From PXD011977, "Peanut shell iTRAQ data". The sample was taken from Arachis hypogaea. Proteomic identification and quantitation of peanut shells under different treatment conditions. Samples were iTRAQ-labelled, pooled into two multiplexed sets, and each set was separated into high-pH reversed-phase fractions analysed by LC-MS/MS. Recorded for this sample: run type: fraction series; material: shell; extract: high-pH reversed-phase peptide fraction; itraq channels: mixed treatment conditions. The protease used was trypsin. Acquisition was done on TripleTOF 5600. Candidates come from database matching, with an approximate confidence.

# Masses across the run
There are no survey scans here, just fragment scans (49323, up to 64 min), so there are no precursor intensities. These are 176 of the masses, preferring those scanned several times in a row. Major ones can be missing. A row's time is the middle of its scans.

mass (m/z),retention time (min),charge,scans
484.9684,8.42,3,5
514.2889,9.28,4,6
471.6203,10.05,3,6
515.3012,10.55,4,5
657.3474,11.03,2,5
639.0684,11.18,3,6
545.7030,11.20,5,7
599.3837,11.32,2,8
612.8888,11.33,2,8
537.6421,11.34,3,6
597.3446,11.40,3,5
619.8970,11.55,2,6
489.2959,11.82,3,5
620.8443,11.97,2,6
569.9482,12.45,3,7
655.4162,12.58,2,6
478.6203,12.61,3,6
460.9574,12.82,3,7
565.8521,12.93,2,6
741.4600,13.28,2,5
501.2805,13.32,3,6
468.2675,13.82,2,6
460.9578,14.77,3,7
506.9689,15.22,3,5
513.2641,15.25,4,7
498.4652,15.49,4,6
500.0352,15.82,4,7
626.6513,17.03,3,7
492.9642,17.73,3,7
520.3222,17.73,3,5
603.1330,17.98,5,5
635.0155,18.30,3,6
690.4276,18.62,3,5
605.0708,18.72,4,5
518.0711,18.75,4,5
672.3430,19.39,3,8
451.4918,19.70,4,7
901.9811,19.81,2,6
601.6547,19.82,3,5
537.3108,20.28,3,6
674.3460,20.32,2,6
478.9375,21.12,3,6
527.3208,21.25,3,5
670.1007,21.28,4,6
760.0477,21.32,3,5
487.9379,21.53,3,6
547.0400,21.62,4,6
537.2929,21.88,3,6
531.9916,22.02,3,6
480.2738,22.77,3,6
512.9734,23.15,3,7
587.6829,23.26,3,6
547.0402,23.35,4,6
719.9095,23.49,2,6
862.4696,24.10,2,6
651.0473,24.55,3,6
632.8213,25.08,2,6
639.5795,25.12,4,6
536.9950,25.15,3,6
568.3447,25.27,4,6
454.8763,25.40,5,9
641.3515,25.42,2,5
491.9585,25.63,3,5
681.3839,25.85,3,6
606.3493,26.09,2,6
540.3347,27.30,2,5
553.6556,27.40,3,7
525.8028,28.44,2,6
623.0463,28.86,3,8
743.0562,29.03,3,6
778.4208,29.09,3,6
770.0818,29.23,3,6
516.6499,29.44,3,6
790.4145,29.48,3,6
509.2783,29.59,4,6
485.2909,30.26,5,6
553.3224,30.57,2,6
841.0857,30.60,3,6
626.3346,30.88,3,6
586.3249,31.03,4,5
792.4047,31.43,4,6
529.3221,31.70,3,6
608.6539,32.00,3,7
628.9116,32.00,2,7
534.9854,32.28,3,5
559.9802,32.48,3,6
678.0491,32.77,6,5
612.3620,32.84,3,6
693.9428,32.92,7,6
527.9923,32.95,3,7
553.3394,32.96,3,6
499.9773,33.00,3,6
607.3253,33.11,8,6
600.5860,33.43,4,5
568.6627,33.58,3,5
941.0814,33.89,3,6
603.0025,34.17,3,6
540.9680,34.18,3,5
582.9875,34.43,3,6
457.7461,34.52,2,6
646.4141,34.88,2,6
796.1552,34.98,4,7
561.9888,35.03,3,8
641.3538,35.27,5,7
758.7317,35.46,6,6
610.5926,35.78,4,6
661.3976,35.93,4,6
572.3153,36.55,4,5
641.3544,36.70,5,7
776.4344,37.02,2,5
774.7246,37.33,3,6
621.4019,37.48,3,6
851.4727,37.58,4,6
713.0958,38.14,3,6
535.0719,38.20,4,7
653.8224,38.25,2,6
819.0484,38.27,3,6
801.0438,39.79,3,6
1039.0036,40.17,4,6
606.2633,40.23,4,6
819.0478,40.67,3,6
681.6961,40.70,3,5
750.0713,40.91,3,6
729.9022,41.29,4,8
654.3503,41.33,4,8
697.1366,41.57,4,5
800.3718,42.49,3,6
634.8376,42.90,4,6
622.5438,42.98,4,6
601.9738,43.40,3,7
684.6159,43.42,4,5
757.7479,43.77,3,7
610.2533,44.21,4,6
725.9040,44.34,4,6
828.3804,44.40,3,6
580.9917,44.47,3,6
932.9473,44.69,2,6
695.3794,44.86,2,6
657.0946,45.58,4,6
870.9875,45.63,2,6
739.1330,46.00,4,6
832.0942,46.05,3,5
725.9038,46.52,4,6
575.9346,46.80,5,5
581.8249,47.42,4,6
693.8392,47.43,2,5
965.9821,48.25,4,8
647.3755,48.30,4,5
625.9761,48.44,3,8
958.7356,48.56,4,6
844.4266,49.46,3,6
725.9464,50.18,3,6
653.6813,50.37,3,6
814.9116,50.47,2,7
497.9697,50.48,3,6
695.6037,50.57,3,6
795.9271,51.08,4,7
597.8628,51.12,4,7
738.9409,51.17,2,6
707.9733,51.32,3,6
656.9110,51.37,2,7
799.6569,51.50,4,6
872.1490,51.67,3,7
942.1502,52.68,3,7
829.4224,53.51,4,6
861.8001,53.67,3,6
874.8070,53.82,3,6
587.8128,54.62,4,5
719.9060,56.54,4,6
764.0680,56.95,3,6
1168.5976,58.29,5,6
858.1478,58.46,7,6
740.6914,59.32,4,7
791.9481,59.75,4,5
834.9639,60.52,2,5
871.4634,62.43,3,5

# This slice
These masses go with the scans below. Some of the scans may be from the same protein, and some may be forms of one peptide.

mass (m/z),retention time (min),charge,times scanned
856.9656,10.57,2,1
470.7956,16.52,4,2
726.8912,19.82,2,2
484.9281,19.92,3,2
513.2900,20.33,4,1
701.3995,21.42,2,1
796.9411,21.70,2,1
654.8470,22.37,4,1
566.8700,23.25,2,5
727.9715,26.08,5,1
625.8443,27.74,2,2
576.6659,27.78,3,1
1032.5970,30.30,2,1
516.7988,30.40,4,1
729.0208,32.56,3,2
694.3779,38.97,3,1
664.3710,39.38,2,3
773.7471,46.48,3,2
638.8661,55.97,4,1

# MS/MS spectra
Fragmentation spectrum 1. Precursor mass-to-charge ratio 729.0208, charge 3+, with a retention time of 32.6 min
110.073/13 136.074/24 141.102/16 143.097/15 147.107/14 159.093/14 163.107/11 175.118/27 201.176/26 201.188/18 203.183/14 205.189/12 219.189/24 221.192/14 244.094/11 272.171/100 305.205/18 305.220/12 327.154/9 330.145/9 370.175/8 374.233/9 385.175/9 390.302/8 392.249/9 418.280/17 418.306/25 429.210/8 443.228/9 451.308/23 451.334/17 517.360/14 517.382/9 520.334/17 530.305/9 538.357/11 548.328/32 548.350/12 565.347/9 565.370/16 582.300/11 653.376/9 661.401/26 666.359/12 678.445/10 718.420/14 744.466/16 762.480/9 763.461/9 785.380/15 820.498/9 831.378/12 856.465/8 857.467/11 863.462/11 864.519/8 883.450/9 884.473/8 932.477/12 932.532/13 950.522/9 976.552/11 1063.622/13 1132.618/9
Ions assigned: y_1 = 175.118, y_2 = 272.171, y_3-NH3 = 370.175, b_1 = 392.249, a_3 = 520.334, b_3 = 548.328, y_7 = 831.378, b_6 = 863.462, b_7-H2O = 932.477, b_7 = 950.522
Best candidate: [+304.2054]-SGVLSDSLC[+57.0215]MEN[+0.9840]SLDPR
Certainty: 0.55
Also possible: [+304.2054]-SGVLSDSLC[+57.0215]MENSLDPR isolated at M+1, 0.05
The extra dalton could be deamidation or an isotope peak.
From: Subtilisin-like protease SBT1.6 (Ahy_B03g067950, A0A445A862), if the peptide is right

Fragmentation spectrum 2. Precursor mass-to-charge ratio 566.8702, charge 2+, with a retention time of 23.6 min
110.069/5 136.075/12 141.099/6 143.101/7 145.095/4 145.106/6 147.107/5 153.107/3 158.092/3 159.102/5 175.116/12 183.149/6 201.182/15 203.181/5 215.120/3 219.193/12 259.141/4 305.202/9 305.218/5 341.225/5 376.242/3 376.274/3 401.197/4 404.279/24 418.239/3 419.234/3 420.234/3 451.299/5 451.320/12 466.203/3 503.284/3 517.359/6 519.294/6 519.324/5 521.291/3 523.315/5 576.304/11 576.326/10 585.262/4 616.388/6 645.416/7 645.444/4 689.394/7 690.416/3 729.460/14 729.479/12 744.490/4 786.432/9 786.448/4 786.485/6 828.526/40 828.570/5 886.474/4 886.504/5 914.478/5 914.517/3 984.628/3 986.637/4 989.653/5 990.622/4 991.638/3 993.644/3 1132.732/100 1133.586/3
Ions assigned: y_1-NH3 = 158.092, y_1 = 175.116, y_2-NH3 = 259.141, b_1 = 404.279, b_2 = 517.359, y_5 = 616.388, b_3 = 645.416, y_6 = 729.460, b_4 = 744.490, precursor = 1132.732
Best candidate: [+304.2054]-VIQVITR
Certainty: 0.90
Also possible: none in contention
From: Subtilisin-like protease SBT1.6 (Ahy_B03g067950, A0A445A862)

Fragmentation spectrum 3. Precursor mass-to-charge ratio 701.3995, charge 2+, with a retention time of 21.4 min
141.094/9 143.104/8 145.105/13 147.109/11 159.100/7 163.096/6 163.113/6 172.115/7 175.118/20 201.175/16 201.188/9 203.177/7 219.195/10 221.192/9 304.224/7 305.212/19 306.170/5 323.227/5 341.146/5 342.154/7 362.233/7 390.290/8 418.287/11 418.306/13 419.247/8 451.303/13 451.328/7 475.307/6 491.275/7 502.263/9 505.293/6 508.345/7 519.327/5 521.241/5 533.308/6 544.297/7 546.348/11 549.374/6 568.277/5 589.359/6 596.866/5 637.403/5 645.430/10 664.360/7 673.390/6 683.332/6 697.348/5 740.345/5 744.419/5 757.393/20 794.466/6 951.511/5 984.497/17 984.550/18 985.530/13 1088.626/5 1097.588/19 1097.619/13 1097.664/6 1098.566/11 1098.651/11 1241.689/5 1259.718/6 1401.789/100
Ions assigned: y_1 = 175.118, intact tag = 305.212, b_3 = 546.348, b_4 = 645.430, y_6-NH3 = 740.345, y_6 = 757.393, y_9 = 984.497, b_8 = 1098.651
Best candidate: [+304.2054]-LGAVPENLER
Certainty: 0.70
Also possible: none in contention
From: Chlorophyll a-b binding protein, chloroplastic (Ahy_B09g094563, A0A444XBL6), if the peptide is right

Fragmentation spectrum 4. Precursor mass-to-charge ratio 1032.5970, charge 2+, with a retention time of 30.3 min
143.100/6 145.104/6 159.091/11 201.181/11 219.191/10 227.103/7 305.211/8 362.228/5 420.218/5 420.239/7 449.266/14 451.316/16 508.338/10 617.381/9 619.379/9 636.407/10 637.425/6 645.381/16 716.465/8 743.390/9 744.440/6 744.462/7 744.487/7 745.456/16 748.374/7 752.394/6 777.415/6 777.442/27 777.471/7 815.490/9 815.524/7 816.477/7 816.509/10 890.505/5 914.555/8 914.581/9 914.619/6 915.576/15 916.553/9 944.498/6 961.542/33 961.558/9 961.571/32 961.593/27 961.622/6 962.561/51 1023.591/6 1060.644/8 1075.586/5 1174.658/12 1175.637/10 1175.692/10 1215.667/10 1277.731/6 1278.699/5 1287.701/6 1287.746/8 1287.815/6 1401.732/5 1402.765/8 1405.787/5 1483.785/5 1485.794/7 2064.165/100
Ions assigned: intact tag = 305.211, b_1 = 420.239, y_1 = 451.316, b_4 = 748.374, y_4 = 777.442, b_6-H2O = 944.498, precursor-H2O++ = 1023.591, b_7 = 1075.586, b_8 = 1174.658, b_9 = 1287.746, precursor = 2064.165
Best candidate: [+304.2054]-DNVDTLIVIPNDK[+304.2054]
Certainty: 0.90
Also possible: none in contention
From: Uncharacterized protein (Ahy_A02g005616, A0A445E7R6)

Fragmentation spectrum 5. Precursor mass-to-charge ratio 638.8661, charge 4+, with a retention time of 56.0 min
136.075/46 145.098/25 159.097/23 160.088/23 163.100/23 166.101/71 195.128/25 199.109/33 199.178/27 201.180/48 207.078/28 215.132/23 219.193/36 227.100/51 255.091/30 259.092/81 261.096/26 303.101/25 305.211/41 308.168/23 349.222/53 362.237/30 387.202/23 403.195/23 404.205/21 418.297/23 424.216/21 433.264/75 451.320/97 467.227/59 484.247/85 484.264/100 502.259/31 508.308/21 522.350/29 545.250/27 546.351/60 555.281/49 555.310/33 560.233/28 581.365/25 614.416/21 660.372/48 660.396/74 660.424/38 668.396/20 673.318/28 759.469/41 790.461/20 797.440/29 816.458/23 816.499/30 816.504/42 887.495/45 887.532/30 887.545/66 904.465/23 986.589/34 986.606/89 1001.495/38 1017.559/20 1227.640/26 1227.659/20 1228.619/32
Ions assigned: intact tag = 305.211, b_1 = 362.237, y_3 = 387.202, b_2 = 433.264, y_4-NH3 = 467.227, y_4 = 484.247, b_3 = 546.351, y_5 = 555.281, internal PEGFE = 560.233, b_4 = 660.396, internal PEGFEL = 673.318, b_5 = 759.469, b_6 = 816.499, b_7 = 887.532, b_8 = 986.589, y_9 = 1001.495
Best candidate: [+304.2054]-GALNVGAVLILPEGFELAPPDR
Certainty: 0.99
Also possible: none in contention
From: Cytochrome f (petA, A0A191UJ85)

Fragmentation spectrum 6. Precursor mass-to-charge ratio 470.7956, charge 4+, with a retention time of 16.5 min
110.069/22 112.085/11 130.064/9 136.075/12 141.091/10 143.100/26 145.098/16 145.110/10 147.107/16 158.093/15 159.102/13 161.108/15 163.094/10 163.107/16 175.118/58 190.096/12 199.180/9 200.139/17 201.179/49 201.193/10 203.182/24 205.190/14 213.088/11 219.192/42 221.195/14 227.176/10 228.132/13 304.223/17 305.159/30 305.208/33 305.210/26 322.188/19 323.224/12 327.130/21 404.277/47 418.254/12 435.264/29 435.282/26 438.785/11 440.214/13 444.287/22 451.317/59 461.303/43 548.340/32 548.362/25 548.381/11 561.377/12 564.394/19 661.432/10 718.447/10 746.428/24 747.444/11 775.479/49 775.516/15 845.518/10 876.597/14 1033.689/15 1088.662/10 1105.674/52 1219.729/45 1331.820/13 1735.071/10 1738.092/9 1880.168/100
Ions assigned: imm R-NH3 = 112.085, y_1-NH3 = 158.093, y_1 = 175.118, y_2-NH3 = 305.159, intact tag = 305.210, y_2 = 322.188, internal PDN = 327.130, y_3 = 435.264, internal PDNI = 440.214, b_1 = 461.303, y_4 = 548.362, y_5 = 661.432, y_6 = 775.479, b_2-NH3 = 876.597, b_4-NH3 = 1088.662, b_4 = 1105.674, b_5 = 1219.729, precursor = 1880.168
Best candidate: [+304.2054]-RK[+304.2054]PDNIIIFR
Certainty: 0.99
Also possible: none in contention
From: Protein argonaute (Ahy_A07g031552, A0A445C479)

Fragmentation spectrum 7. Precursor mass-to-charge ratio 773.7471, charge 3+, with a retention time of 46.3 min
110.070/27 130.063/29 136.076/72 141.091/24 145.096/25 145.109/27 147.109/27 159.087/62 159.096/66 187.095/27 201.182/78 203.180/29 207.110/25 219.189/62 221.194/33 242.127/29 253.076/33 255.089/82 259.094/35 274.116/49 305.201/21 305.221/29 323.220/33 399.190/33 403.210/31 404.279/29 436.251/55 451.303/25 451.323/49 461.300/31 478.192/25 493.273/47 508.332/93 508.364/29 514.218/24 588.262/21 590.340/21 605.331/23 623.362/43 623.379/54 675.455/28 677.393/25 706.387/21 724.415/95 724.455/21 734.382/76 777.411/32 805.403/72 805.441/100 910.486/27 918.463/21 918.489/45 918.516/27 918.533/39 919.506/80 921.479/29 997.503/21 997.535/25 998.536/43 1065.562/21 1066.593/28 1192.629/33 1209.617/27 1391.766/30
Ions assigned: b_1 = 436.251, y_1 = 451.323, b_2 = 493.273, y_2 = 508.332, y_3 = 623.362, y_4-H2O = 706.387, y_4 = 724.415, b_5 = 734.382, b_6 = 805.403, y_5 = 910.486, b_7 = 918.489, y_6 = 997.535, b_8 = 1065.562, b_10 = 1209.617
Best candidate: [+304.2054]-MGPSGALFGSLSWTDGK[+304.2054]
Certainty: 0.99
Also possible: none in contention
From: Subtilisin-like protease SBT1.6 (Ahy_B03g067950, A0A445A862)

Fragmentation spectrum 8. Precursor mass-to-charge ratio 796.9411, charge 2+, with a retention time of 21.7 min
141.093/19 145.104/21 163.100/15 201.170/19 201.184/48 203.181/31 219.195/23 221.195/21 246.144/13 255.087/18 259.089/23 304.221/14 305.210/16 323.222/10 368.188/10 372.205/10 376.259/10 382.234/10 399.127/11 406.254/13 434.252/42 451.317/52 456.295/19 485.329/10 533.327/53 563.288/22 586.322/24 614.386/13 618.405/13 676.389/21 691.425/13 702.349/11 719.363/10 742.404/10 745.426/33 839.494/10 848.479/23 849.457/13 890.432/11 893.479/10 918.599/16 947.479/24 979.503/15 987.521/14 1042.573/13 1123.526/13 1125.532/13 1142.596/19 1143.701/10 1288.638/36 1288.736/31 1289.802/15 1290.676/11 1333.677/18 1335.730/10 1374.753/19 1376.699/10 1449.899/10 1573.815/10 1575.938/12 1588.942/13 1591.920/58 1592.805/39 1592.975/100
Ions assigned: a_1 = 406.254, b_1 = 434.252, y_1 = 451.317, b_2 = 533.327, y_2 = 614.386, a_3 = 618.405, y_3 = 745.426, b_5 = 848.479, y_5 = 947.479, b_6 = 979.503, y_6-H2O = 1042.573, y_7-NH3 = 1142.596
Best candidate: [+304.2054]-EVLSDMYK[+304.2054]
Certainty: 0.99
Also possible: none in contention
From: Protein kinase domain-containing protein (Ahy_B08g090713, A0A444Y0H8)

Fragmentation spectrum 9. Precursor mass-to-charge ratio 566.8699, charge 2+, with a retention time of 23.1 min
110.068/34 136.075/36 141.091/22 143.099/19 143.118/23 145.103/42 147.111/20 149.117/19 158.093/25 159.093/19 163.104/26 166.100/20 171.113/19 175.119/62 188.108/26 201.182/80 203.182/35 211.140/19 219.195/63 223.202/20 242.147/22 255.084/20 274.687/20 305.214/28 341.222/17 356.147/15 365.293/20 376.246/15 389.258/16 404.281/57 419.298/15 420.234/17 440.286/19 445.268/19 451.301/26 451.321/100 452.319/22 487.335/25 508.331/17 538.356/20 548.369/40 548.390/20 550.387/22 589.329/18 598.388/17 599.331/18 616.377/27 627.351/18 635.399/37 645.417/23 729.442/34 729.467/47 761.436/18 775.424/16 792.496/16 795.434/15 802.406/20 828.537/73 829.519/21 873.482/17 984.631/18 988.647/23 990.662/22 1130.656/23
Same precursor as scan 2 and at about the same time. The peaks in common include that scan's b_1, b_3, y_1, y_5 and y_6.
Ions assigned: y_1-NH3 = 158.093, y_1 = 175.119, intact tag = 305.214, y_3 = 389.258, b_1 = 404.281, y_5 = 616.377, b_3 = 645.417, y_6 = 729.467
Best candidate: [+304.2054]-VIQVITR
Certainty: 0.90
Also possible: none in contention
From: Subtilisin-like protease SBT1.6 (Ahy_B03g067950, A0A445A862)

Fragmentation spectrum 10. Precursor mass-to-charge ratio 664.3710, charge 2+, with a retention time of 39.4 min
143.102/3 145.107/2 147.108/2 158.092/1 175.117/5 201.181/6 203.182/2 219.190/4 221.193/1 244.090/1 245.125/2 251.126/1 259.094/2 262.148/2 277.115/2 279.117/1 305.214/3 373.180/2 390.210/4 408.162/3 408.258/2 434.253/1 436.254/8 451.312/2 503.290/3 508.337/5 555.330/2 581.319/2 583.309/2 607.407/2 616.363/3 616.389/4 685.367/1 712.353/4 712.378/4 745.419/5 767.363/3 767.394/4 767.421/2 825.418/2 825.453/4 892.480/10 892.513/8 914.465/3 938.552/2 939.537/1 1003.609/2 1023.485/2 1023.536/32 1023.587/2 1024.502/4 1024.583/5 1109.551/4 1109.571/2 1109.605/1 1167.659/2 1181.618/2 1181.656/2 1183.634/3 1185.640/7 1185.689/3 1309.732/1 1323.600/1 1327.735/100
Ions assigned: y_1-NH3 = 158.092, y_1 = 175.117, y_2-NH3 = 245.125, y_2 = 262.148, y_3-NH3 = 373.180, y_3 = 390.210, a_1 = 408.258, b_1 = 436.254, y_4 = 503.290, a_2 = 555.330, y_5 = 616.389, b_3 = 712.353, y_6 = 745.419, b_4 = 825.453, y_7 = 892.480, precursor = 1327.735
Best candidate: [+304.2054]-MFELIQSR
Certainty: 0.99
Also possible: none in contention
From: Protein argonaute (Ahy_A07g031552, A0A445C479)

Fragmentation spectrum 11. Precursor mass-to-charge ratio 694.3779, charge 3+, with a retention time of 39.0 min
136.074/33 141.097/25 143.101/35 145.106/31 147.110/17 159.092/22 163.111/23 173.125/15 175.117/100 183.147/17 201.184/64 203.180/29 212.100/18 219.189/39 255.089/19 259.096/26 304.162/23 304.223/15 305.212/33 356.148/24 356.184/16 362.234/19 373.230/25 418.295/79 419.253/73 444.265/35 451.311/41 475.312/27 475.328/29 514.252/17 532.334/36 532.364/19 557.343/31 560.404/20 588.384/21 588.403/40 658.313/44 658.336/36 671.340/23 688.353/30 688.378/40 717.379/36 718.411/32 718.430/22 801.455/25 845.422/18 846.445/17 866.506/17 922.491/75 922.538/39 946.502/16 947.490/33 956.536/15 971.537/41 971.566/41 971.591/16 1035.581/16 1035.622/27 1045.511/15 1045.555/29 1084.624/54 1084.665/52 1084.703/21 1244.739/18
Ions assigned: y_1 = 175.117, intact tag = 305.212, b_1 = 419.253, b_2 = 532.334, y_5 = 557.343, precursor-NH3+++ = 688.378, y_6 = 717.379, b_4 = 718.411, y_7 = 845.422, b_6 = 922.491, b_7 = 1035.581, y_9 = 1045.555
Best candidate: [+304.2054]-NLADFGIVTQC[+57.0215]IAPTR isolated at M+1
Certainty: 0.99
Also possible: none in contention
From: Protein argonaute (Ahy_A07g031552, A0A445C479)

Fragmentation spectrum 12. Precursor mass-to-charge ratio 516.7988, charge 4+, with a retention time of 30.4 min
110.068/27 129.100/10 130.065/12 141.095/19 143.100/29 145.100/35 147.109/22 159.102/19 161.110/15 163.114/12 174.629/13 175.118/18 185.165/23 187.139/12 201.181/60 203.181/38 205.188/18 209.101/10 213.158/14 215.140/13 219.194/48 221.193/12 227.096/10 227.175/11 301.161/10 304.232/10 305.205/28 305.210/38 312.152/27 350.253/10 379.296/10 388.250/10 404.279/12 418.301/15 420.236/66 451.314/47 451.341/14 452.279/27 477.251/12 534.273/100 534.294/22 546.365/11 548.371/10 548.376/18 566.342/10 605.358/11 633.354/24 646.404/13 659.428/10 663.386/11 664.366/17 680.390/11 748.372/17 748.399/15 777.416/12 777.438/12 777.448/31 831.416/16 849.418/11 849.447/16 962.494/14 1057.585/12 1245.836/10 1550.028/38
Same neutral mass as scan 4, at another charge and at about the same time. Recurring here: scan 4's b_1, b_4, y_1 and y_4.
Ions assigned: intact tag = 305.210, b_1 = 420.236, y_1 = 451.314, b_2 = 534.273, y_2 = 566.342, a_3 = 605.358, b_3 = 633.354, y_3 = 680.390, b_4 = 748.372, y_4 = 777.438, b_5-H2O = 831.416, b_5 = 849.418, b_6 = 962.494, b_7-H2O = 1057.585
Best candidate: [+304.2054]-DNVDTLIVIPNDK[+304.2054]
Certainty: 0.99
Also possible: none in contention
From: Uncharacterized protein (Ahy_A02g005616, A0A445E7R6)

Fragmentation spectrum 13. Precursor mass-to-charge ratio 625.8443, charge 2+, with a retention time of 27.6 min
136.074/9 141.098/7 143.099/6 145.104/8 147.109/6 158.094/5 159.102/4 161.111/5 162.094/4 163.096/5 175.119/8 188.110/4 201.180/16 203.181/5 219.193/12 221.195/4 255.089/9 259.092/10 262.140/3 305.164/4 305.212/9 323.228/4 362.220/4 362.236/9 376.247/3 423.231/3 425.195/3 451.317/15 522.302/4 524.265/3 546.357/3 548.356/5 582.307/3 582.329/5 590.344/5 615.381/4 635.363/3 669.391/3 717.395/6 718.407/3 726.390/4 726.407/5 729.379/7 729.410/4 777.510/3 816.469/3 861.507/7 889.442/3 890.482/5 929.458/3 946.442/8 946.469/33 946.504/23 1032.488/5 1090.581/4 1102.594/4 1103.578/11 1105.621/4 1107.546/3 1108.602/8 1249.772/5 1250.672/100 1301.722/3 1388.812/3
Ions assigned: imm Y = 136.074, y_1-NH3 = 158.094, y_1 = 175.119, y_2-NH3 = 305.164, intact tag = 305.212, b_1 = 362.236, y_3 = 423.231, y_4 = 522.302, b_3 = 582.329, y_6 = 726.390, b_4 = 729.379, y_7 = 889.442, precursor = 1250.672
Best candidate: [+304.2054]-GYGFVTFR
Certainty: 0.90
Also possible: none in contention
From: RRM domain-containing protein (Ahy_A03g014797, A0A445DYM4)

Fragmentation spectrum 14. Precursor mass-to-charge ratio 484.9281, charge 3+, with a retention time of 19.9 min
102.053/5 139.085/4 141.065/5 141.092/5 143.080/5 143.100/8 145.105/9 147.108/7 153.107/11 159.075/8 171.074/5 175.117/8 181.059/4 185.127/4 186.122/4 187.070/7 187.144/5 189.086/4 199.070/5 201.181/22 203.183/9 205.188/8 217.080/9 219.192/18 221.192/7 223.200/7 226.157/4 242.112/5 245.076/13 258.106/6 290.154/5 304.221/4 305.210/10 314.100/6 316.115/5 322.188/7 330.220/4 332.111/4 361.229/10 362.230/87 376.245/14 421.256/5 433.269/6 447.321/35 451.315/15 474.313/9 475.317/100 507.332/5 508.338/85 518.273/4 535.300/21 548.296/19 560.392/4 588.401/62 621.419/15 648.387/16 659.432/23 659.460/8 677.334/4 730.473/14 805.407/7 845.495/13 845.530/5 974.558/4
Ions assigned: imm E = 102.053, y_1 = 175.117, intact tag = 305.210, y_2 = 322.188, b_1 = 376.245, y_3 = 421.256, b_2 = 433.269, y_4-NH3 = 518.273, y_4 = 535.300, b_3 = 548.296, y_5 = 648.387, b_4 = 677.334, b_5 = 805.407
Best candidate: [+304.2054]-AGDEQLNVFR
Certainty: 0.90
Also possible: none in contention
From: glycine--tRNA ligase (Ahy_B01g051710, A0A445AMK7)

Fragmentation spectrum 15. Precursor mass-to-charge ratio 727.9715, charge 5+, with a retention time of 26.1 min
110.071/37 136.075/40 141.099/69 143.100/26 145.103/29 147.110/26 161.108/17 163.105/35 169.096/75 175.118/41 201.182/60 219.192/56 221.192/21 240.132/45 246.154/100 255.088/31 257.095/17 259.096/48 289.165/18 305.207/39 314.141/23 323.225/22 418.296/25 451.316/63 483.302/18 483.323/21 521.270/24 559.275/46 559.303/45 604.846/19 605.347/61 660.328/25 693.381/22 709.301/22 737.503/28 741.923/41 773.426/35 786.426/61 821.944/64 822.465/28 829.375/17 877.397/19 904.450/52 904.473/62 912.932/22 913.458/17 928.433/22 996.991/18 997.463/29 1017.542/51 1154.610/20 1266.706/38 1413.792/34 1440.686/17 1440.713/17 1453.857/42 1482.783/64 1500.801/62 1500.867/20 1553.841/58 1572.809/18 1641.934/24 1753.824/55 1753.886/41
Ions assigned: imm H = 110.071, internal AP = 169.096, y_1 = 175.118, internal AAP = 240.132, y_2 = 246.154, b_3++ = 483.323, y_5 = 559.275, b_5++ = 605.347, y_6 = 660.328, b_1 = 737.503, y_7 = 773.426, b_9++ = 786.426, b_10++ = 821.944, y_16++ = 877.397, y_8 = 904.450, y_17++ = 912.932, y_19++ = 996.991, y_9 = 1017.542, y_10 = 1154.610, b_6 = 1266.706, b_7 = 1413.792, y_13 = 1440.686, b_8-H2O = 1482.783, b_8 = 1500.801, b_9-H2O = 1553.841, y_16 = 1753.824
Best candidate: [+304.2054]-K[+304.2054]LDEN[+0.9840]GFSAAPAAPTDGDNHLMLTPTDAR isolated at M+1
Certainty: 0.90
Also possible: none in contention
From: RRM domain-containing protein (Ahy_A03g014797, A0A445DYM4)

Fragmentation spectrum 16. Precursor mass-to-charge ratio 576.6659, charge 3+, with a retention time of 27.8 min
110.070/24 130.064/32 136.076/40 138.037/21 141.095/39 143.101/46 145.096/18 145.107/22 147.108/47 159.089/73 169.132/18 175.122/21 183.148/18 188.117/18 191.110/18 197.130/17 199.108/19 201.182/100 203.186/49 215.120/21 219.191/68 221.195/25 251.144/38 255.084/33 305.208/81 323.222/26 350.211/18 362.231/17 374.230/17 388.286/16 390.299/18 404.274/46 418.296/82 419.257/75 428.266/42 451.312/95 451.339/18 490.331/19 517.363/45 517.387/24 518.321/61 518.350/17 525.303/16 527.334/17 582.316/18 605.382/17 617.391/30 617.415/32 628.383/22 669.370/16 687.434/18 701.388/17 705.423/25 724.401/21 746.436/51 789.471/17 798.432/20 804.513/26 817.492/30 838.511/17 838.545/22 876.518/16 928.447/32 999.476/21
Ions assigned: b_1 = 419.257, y_1 = 451.312, a_2 = 490.331, b_2 = 518.321, b_3 = 617.391, b_4 = 746.436, y_4 = 798.432
Best candidate: [+304.2054]-NVVEALEAM[+15.9949]K[+304.2054]
Certainty: 0.99
Also possible: none in contention
From: glycine--tRNA ligase (Ahy_B01g051710, A0A445AMK7)

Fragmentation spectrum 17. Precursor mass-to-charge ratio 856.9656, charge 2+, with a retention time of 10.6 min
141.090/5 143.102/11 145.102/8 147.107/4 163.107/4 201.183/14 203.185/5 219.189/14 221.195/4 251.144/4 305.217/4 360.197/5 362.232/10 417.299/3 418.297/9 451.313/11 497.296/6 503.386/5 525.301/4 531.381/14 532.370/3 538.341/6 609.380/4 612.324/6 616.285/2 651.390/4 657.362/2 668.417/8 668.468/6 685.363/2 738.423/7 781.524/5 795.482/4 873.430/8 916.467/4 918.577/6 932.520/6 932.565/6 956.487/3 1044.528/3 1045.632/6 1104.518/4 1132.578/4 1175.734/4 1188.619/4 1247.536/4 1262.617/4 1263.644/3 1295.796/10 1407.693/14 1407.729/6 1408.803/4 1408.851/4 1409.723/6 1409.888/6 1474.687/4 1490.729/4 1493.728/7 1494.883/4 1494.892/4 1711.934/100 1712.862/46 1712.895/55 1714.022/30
Ions assigned: nothing assigned
Best candidate: none found

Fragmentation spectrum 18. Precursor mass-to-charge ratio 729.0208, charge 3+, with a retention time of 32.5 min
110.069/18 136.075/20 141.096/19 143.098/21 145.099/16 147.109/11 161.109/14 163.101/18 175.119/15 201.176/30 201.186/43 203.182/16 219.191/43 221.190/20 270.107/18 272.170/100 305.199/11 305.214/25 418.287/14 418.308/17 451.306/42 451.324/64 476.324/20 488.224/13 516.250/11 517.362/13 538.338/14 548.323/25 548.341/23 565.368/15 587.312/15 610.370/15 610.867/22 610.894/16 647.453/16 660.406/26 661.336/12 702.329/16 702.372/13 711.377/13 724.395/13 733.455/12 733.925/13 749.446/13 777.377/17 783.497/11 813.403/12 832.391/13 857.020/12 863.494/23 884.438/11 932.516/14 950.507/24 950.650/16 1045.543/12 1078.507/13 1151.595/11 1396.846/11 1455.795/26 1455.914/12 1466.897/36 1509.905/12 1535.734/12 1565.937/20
Ions assigned: y_1 = 175.119, y_2 = 272.170, intact tag = 305.214, b_3 = 548.341, y_5 = 587.312, y_6 = 702.329, b_6 = 863.494, b_7-H2O = 932.516, b_7 = 950.507
Best candidate: [+304.2054]-SGVLSDSLC[+57.0215]MEN[+0.9840]SLDPR
Certainty: 0.40
Also possible: none in contention
From: Subtilisin-like protease SBT1.6 (Ahy_B03g067950, A0A445A862), if the peptide is right

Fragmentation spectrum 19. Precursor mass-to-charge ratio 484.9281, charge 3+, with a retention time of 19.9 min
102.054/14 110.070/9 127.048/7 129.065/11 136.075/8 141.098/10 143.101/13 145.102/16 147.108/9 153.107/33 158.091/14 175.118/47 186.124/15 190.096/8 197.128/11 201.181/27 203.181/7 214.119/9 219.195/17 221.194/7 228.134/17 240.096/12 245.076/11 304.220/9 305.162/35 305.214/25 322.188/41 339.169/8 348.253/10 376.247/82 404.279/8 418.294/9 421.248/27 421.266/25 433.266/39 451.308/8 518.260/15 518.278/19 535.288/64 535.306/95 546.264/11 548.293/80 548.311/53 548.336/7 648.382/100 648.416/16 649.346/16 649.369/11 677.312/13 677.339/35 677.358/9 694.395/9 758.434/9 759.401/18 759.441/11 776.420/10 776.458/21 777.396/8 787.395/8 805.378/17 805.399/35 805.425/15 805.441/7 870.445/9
Same precursor as scan 14 and at about the same time. Recurring here: scan 14's b_3, b_4, b_5, y_1, y_2, y_3, y_4 and y_5.
Ions assigned: imm E = 102.054, y_1-NH3 = 158.091, y_1 = 175.118, internal NV-CO = 186.124, internal NV = 214.119, internal LN = 228.134, internal DE = 245.076, y_2-NH3 = 305.162, intact tag = 305.214, y_2 = 322.188, a_1 = 348.253, b_1 = 376.247, y_3 = 421.248, b_2 = 433.266, y_4-NH3 = 518.278, y_4 = 535.306, b_3 = 548.293, y_5 = 648.382, a_4 = 649.346, b_4 = 677.339, y_6-NH3 = 759.401, a_5 = 777.396, b_5-H2O = 787.395, b_5 = 805.399
Best candidate: [+304.2054]-AGDEQLNVFR
Certainty: 0.99
Also possible: none in contention
From: glycine--tRNA ligase (Ahy_B01g051710, A0A445AMK7)

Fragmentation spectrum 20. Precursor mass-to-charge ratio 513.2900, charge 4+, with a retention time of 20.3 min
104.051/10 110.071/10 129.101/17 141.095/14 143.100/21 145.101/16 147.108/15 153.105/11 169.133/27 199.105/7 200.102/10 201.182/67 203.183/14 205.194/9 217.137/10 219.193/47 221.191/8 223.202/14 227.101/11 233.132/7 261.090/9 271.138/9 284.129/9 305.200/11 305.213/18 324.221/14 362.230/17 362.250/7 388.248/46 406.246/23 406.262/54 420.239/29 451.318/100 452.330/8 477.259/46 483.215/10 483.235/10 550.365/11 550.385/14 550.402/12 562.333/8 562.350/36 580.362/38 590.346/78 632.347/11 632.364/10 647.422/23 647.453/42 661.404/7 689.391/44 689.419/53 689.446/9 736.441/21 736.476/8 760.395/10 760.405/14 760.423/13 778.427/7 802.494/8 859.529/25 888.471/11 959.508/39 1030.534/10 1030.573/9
Ions assigned: imm M = 104.051, internal AQA = 271.138, intact tag = 305.213, y_3++ = 324.221, b_1 = 406.262, y_1 = 451.318, y_2 = 550.385, b_3 = 632.364, b_5 = 760.423, b_6 = 888.471, b_7 = 959.508, b_8 = 1030.534
Best candidate: [+304.2054]-TPEGAQAALMEPVK[+304.2054]
Certainty: 0.99
Also possible: none in contention
From: RRM domain-containing protein (Ahy_A03g014797, A0A445DYM4)

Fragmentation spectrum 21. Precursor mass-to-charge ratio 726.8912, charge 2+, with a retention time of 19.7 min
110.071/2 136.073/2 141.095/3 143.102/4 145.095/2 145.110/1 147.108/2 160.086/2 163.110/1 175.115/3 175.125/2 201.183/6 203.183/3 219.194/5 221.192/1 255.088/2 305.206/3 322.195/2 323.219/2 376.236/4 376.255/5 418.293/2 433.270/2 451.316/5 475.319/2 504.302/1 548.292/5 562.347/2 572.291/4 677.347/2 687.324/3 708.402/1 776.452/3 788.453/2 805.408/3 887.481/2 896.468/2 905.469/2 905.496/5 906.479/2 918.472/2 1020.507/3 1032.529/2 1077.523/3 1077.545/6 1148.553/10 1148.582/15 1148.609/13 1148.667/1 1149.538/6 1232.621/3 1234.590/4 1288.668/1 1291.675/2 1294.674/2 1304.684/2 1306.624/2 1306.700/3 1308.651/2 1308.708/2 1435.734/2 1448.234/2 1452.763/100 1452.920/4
The same neutral mass as scan 14, in a different charge state and at about the same time. Shared peaks include scan 14's b_1, b_2, b_3, b_4 and b_5.
Ions assigned: b_1 = 376.255, b_2 = 433.270, b_3 = 548.292, b_4 = 677.347, y_6 = 776.452, b_5 = 805.408, y_7-H2O = 887.481, y_7 = 905.496, b_6 = 918.472, y_8 = 1020.507, b_7 = 1032.529, y_9 = 1077.523
Best candidate: [+304.2054]-AGDEQLNVFR
Certainty: 0.90
Also possible: none in contention
From: glycine--tRNA ligase (Ahy_B01g051710, A0A445AMK7)

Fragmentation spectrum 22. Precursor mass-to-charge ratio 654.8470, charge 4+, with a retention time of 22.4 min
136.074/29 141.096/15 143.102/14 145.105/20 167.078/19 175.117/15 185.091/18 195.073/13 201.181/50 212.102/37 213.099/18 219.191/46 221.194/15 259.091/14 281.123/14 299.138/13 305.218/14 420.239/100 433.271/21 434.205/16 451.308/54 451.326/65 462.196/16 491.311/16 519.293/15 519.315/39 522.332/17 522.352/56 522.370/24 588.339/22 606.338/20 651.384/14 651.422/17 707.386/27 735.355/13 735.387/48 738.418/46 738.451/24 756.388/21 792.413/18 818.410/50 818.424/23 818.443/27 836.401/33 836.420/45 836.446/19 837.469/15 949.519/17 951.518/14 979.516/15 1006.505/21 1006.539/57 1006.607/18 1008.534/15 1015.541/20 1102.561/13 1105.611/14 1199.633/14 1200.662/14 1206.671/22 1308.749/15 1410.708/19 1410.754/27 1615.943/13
Ions assigned: imm Y = 136.074, internal PS = 185.091, internal PN = 212.102, internal NPS-H2O = 281.123, internal NPS = 299.138, b_1 = 420.239, y_1 = 451.326, a_2 = 491.311, b_2 = 519.315, y_2 = 522.352, b_3-H2O = 588.339, b_3 = 606.338, a_4 = 707.386, b_4 = 735.387, y_4 = 738.418, y_11++ = 756.388, b_5-H2O = 818.424, b_5 = 836.420, b_6 = 949.519, b_7 = 1006.539, y_6 = 1015.541, y_7 = 1102.561, b_8 = 1105.611, y_8 = 1199.633, b_9 = 1206.671, y_10 = 1410.708
Best candidate: [+304.2054]-DVSETLGVTPNPSNYSEAK[+304.2054]
Certainty: 0.99
Also possible: none in contention
From: Uncharacterized protein (Ahy_A02g005616, A0A445E7R6)

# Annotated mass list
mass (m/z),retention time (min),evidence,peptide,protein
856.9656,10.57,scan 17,no label,-
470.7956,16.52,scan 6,[+304.2054]-RK[+304.2054]PDNIIIFR,Protein argonaute (A0A445C479)
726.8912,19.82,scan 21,[+304.2054]-AGDEQLNVFR,glycine--tRNA ligase (A0A445AMK7)
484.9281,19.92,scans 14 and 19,[+304.2054]-AGDEQLNVFR,glycine--tRNA ligase (A0A445AMK7)
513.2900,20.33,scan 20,[+304.2054]-TPEGAQAALMEPVK[+304.2054],RRM domain-containing protein (A0A445DYM4)
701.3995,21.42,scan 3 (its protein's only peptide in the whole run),[+304.2054]-LGAVPENLER (uncertain),"Chlorophyll a-b binding protein, chloroplastic (A0A444XBL6), if the peptide is right (rests on one peptide)"
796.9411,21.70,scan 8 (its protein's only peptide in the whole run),[+304.2054]-EVLSDMYK[+304.2054],Protein kinase domain-containing protein (A0A444Y0H8) (rests on one peptide)
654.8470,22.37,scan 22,[+304.2054]-DVSETLGVTPNPSNYSEAK[+304.2054],Uncharacterized protein (A0A445E7R6)
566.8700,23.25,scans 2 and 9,[+304.2054]-VIQVITR,Subtilisin-like protease SBT1.6 (A0A445A862)
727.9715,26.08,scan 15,[+304.2054]-K[+304.2054]LDEN[+0.9840]GFSAAPAAPTDGDNHLMLTPTDAR isolated at M+1,RRM domain-containing protein (A0A445DYM4)
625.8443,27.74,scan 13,[+304.2054]-GYGFVTFR,RRM domain-containing protein (A0A445DYM4)
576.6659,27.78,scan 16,[+304.2054]-NVVEALEAM[+15.9949]K[+304.2054],glycine--tRNA ligase (A0A445AMK7)
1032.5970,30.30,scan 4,[+304.2054]-DNVDTLIVIPNDK[+304.2054],Uncharacterized protein (A0A445E7R6)
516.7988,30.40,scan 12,[+304.2054]-DNVDTLIVIPNDK[+304.2054],Uncharacterized protein (A0A445E7R6)
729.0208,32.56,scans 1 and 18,[+304.2054]-SGVLSDSLC[+57.0215]MEN[+0.9840]SLDPR (uncertain),"Subtilisin-like protease SBT1.6 (A0A445A862), if the peptide is right"
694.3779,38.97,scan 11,[+304.2054]-NLADFGIVTQC[+57.0215]IAPTR isolated at M+1,Protein argonaute (A0A445C479)
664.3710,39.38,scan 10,[+304.2054]-MFELIQSR,Protein argonaute (A0A445C479)
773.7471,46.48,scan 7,[+304.2054]-MGPSGALFGSLSWTDGK[+304.2054],Subtilisin-like protease SBT1.6 (A0A445A862)
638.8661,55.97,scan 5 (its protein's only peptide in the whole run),[+304.2054]-GALNVGAVLILPEGFELAPPDR,petA (rests on one peptide)

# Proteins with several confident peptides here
- Scans 2, 7 and 9: 2 peptides of Subtilisin-like protease SBT1.6 (Ahy_B03g067950, A0A445A862). These scans cover residues 648-654 and 748-764 of its 779 residues. Scans 1 and 18 may belong here too.
- Scans 4, 12 and 22: 2 peptides of Uncharacterized protein (Ahy_A02g005616, A0A445E7R6). These scans cover residues 110-128 and 273-285 of its 487 residues.
- Scans 6, 10 and 11: 3 peptides of Protein argonaute (Ahy_A07g031552, A0A445C479). These scans cover residues 550-557, 585-600 and 719-728 of its 911 residues.
- Scans 13, 15 and 20: 3 peptides of RRM domain-containing protein (Ahy_A03g014797, A0A445DYM4). These scans cover residues 10-38, 120-127 and 220-233 of its 464 residues.
- Scans 14, 16, 19 and 21: 2 peptides of glycine--tRNA ligase (Ahy_B01g051710, A0A445AMK7). These scans cover residues 290-299 and 378-387 of its 682 residues.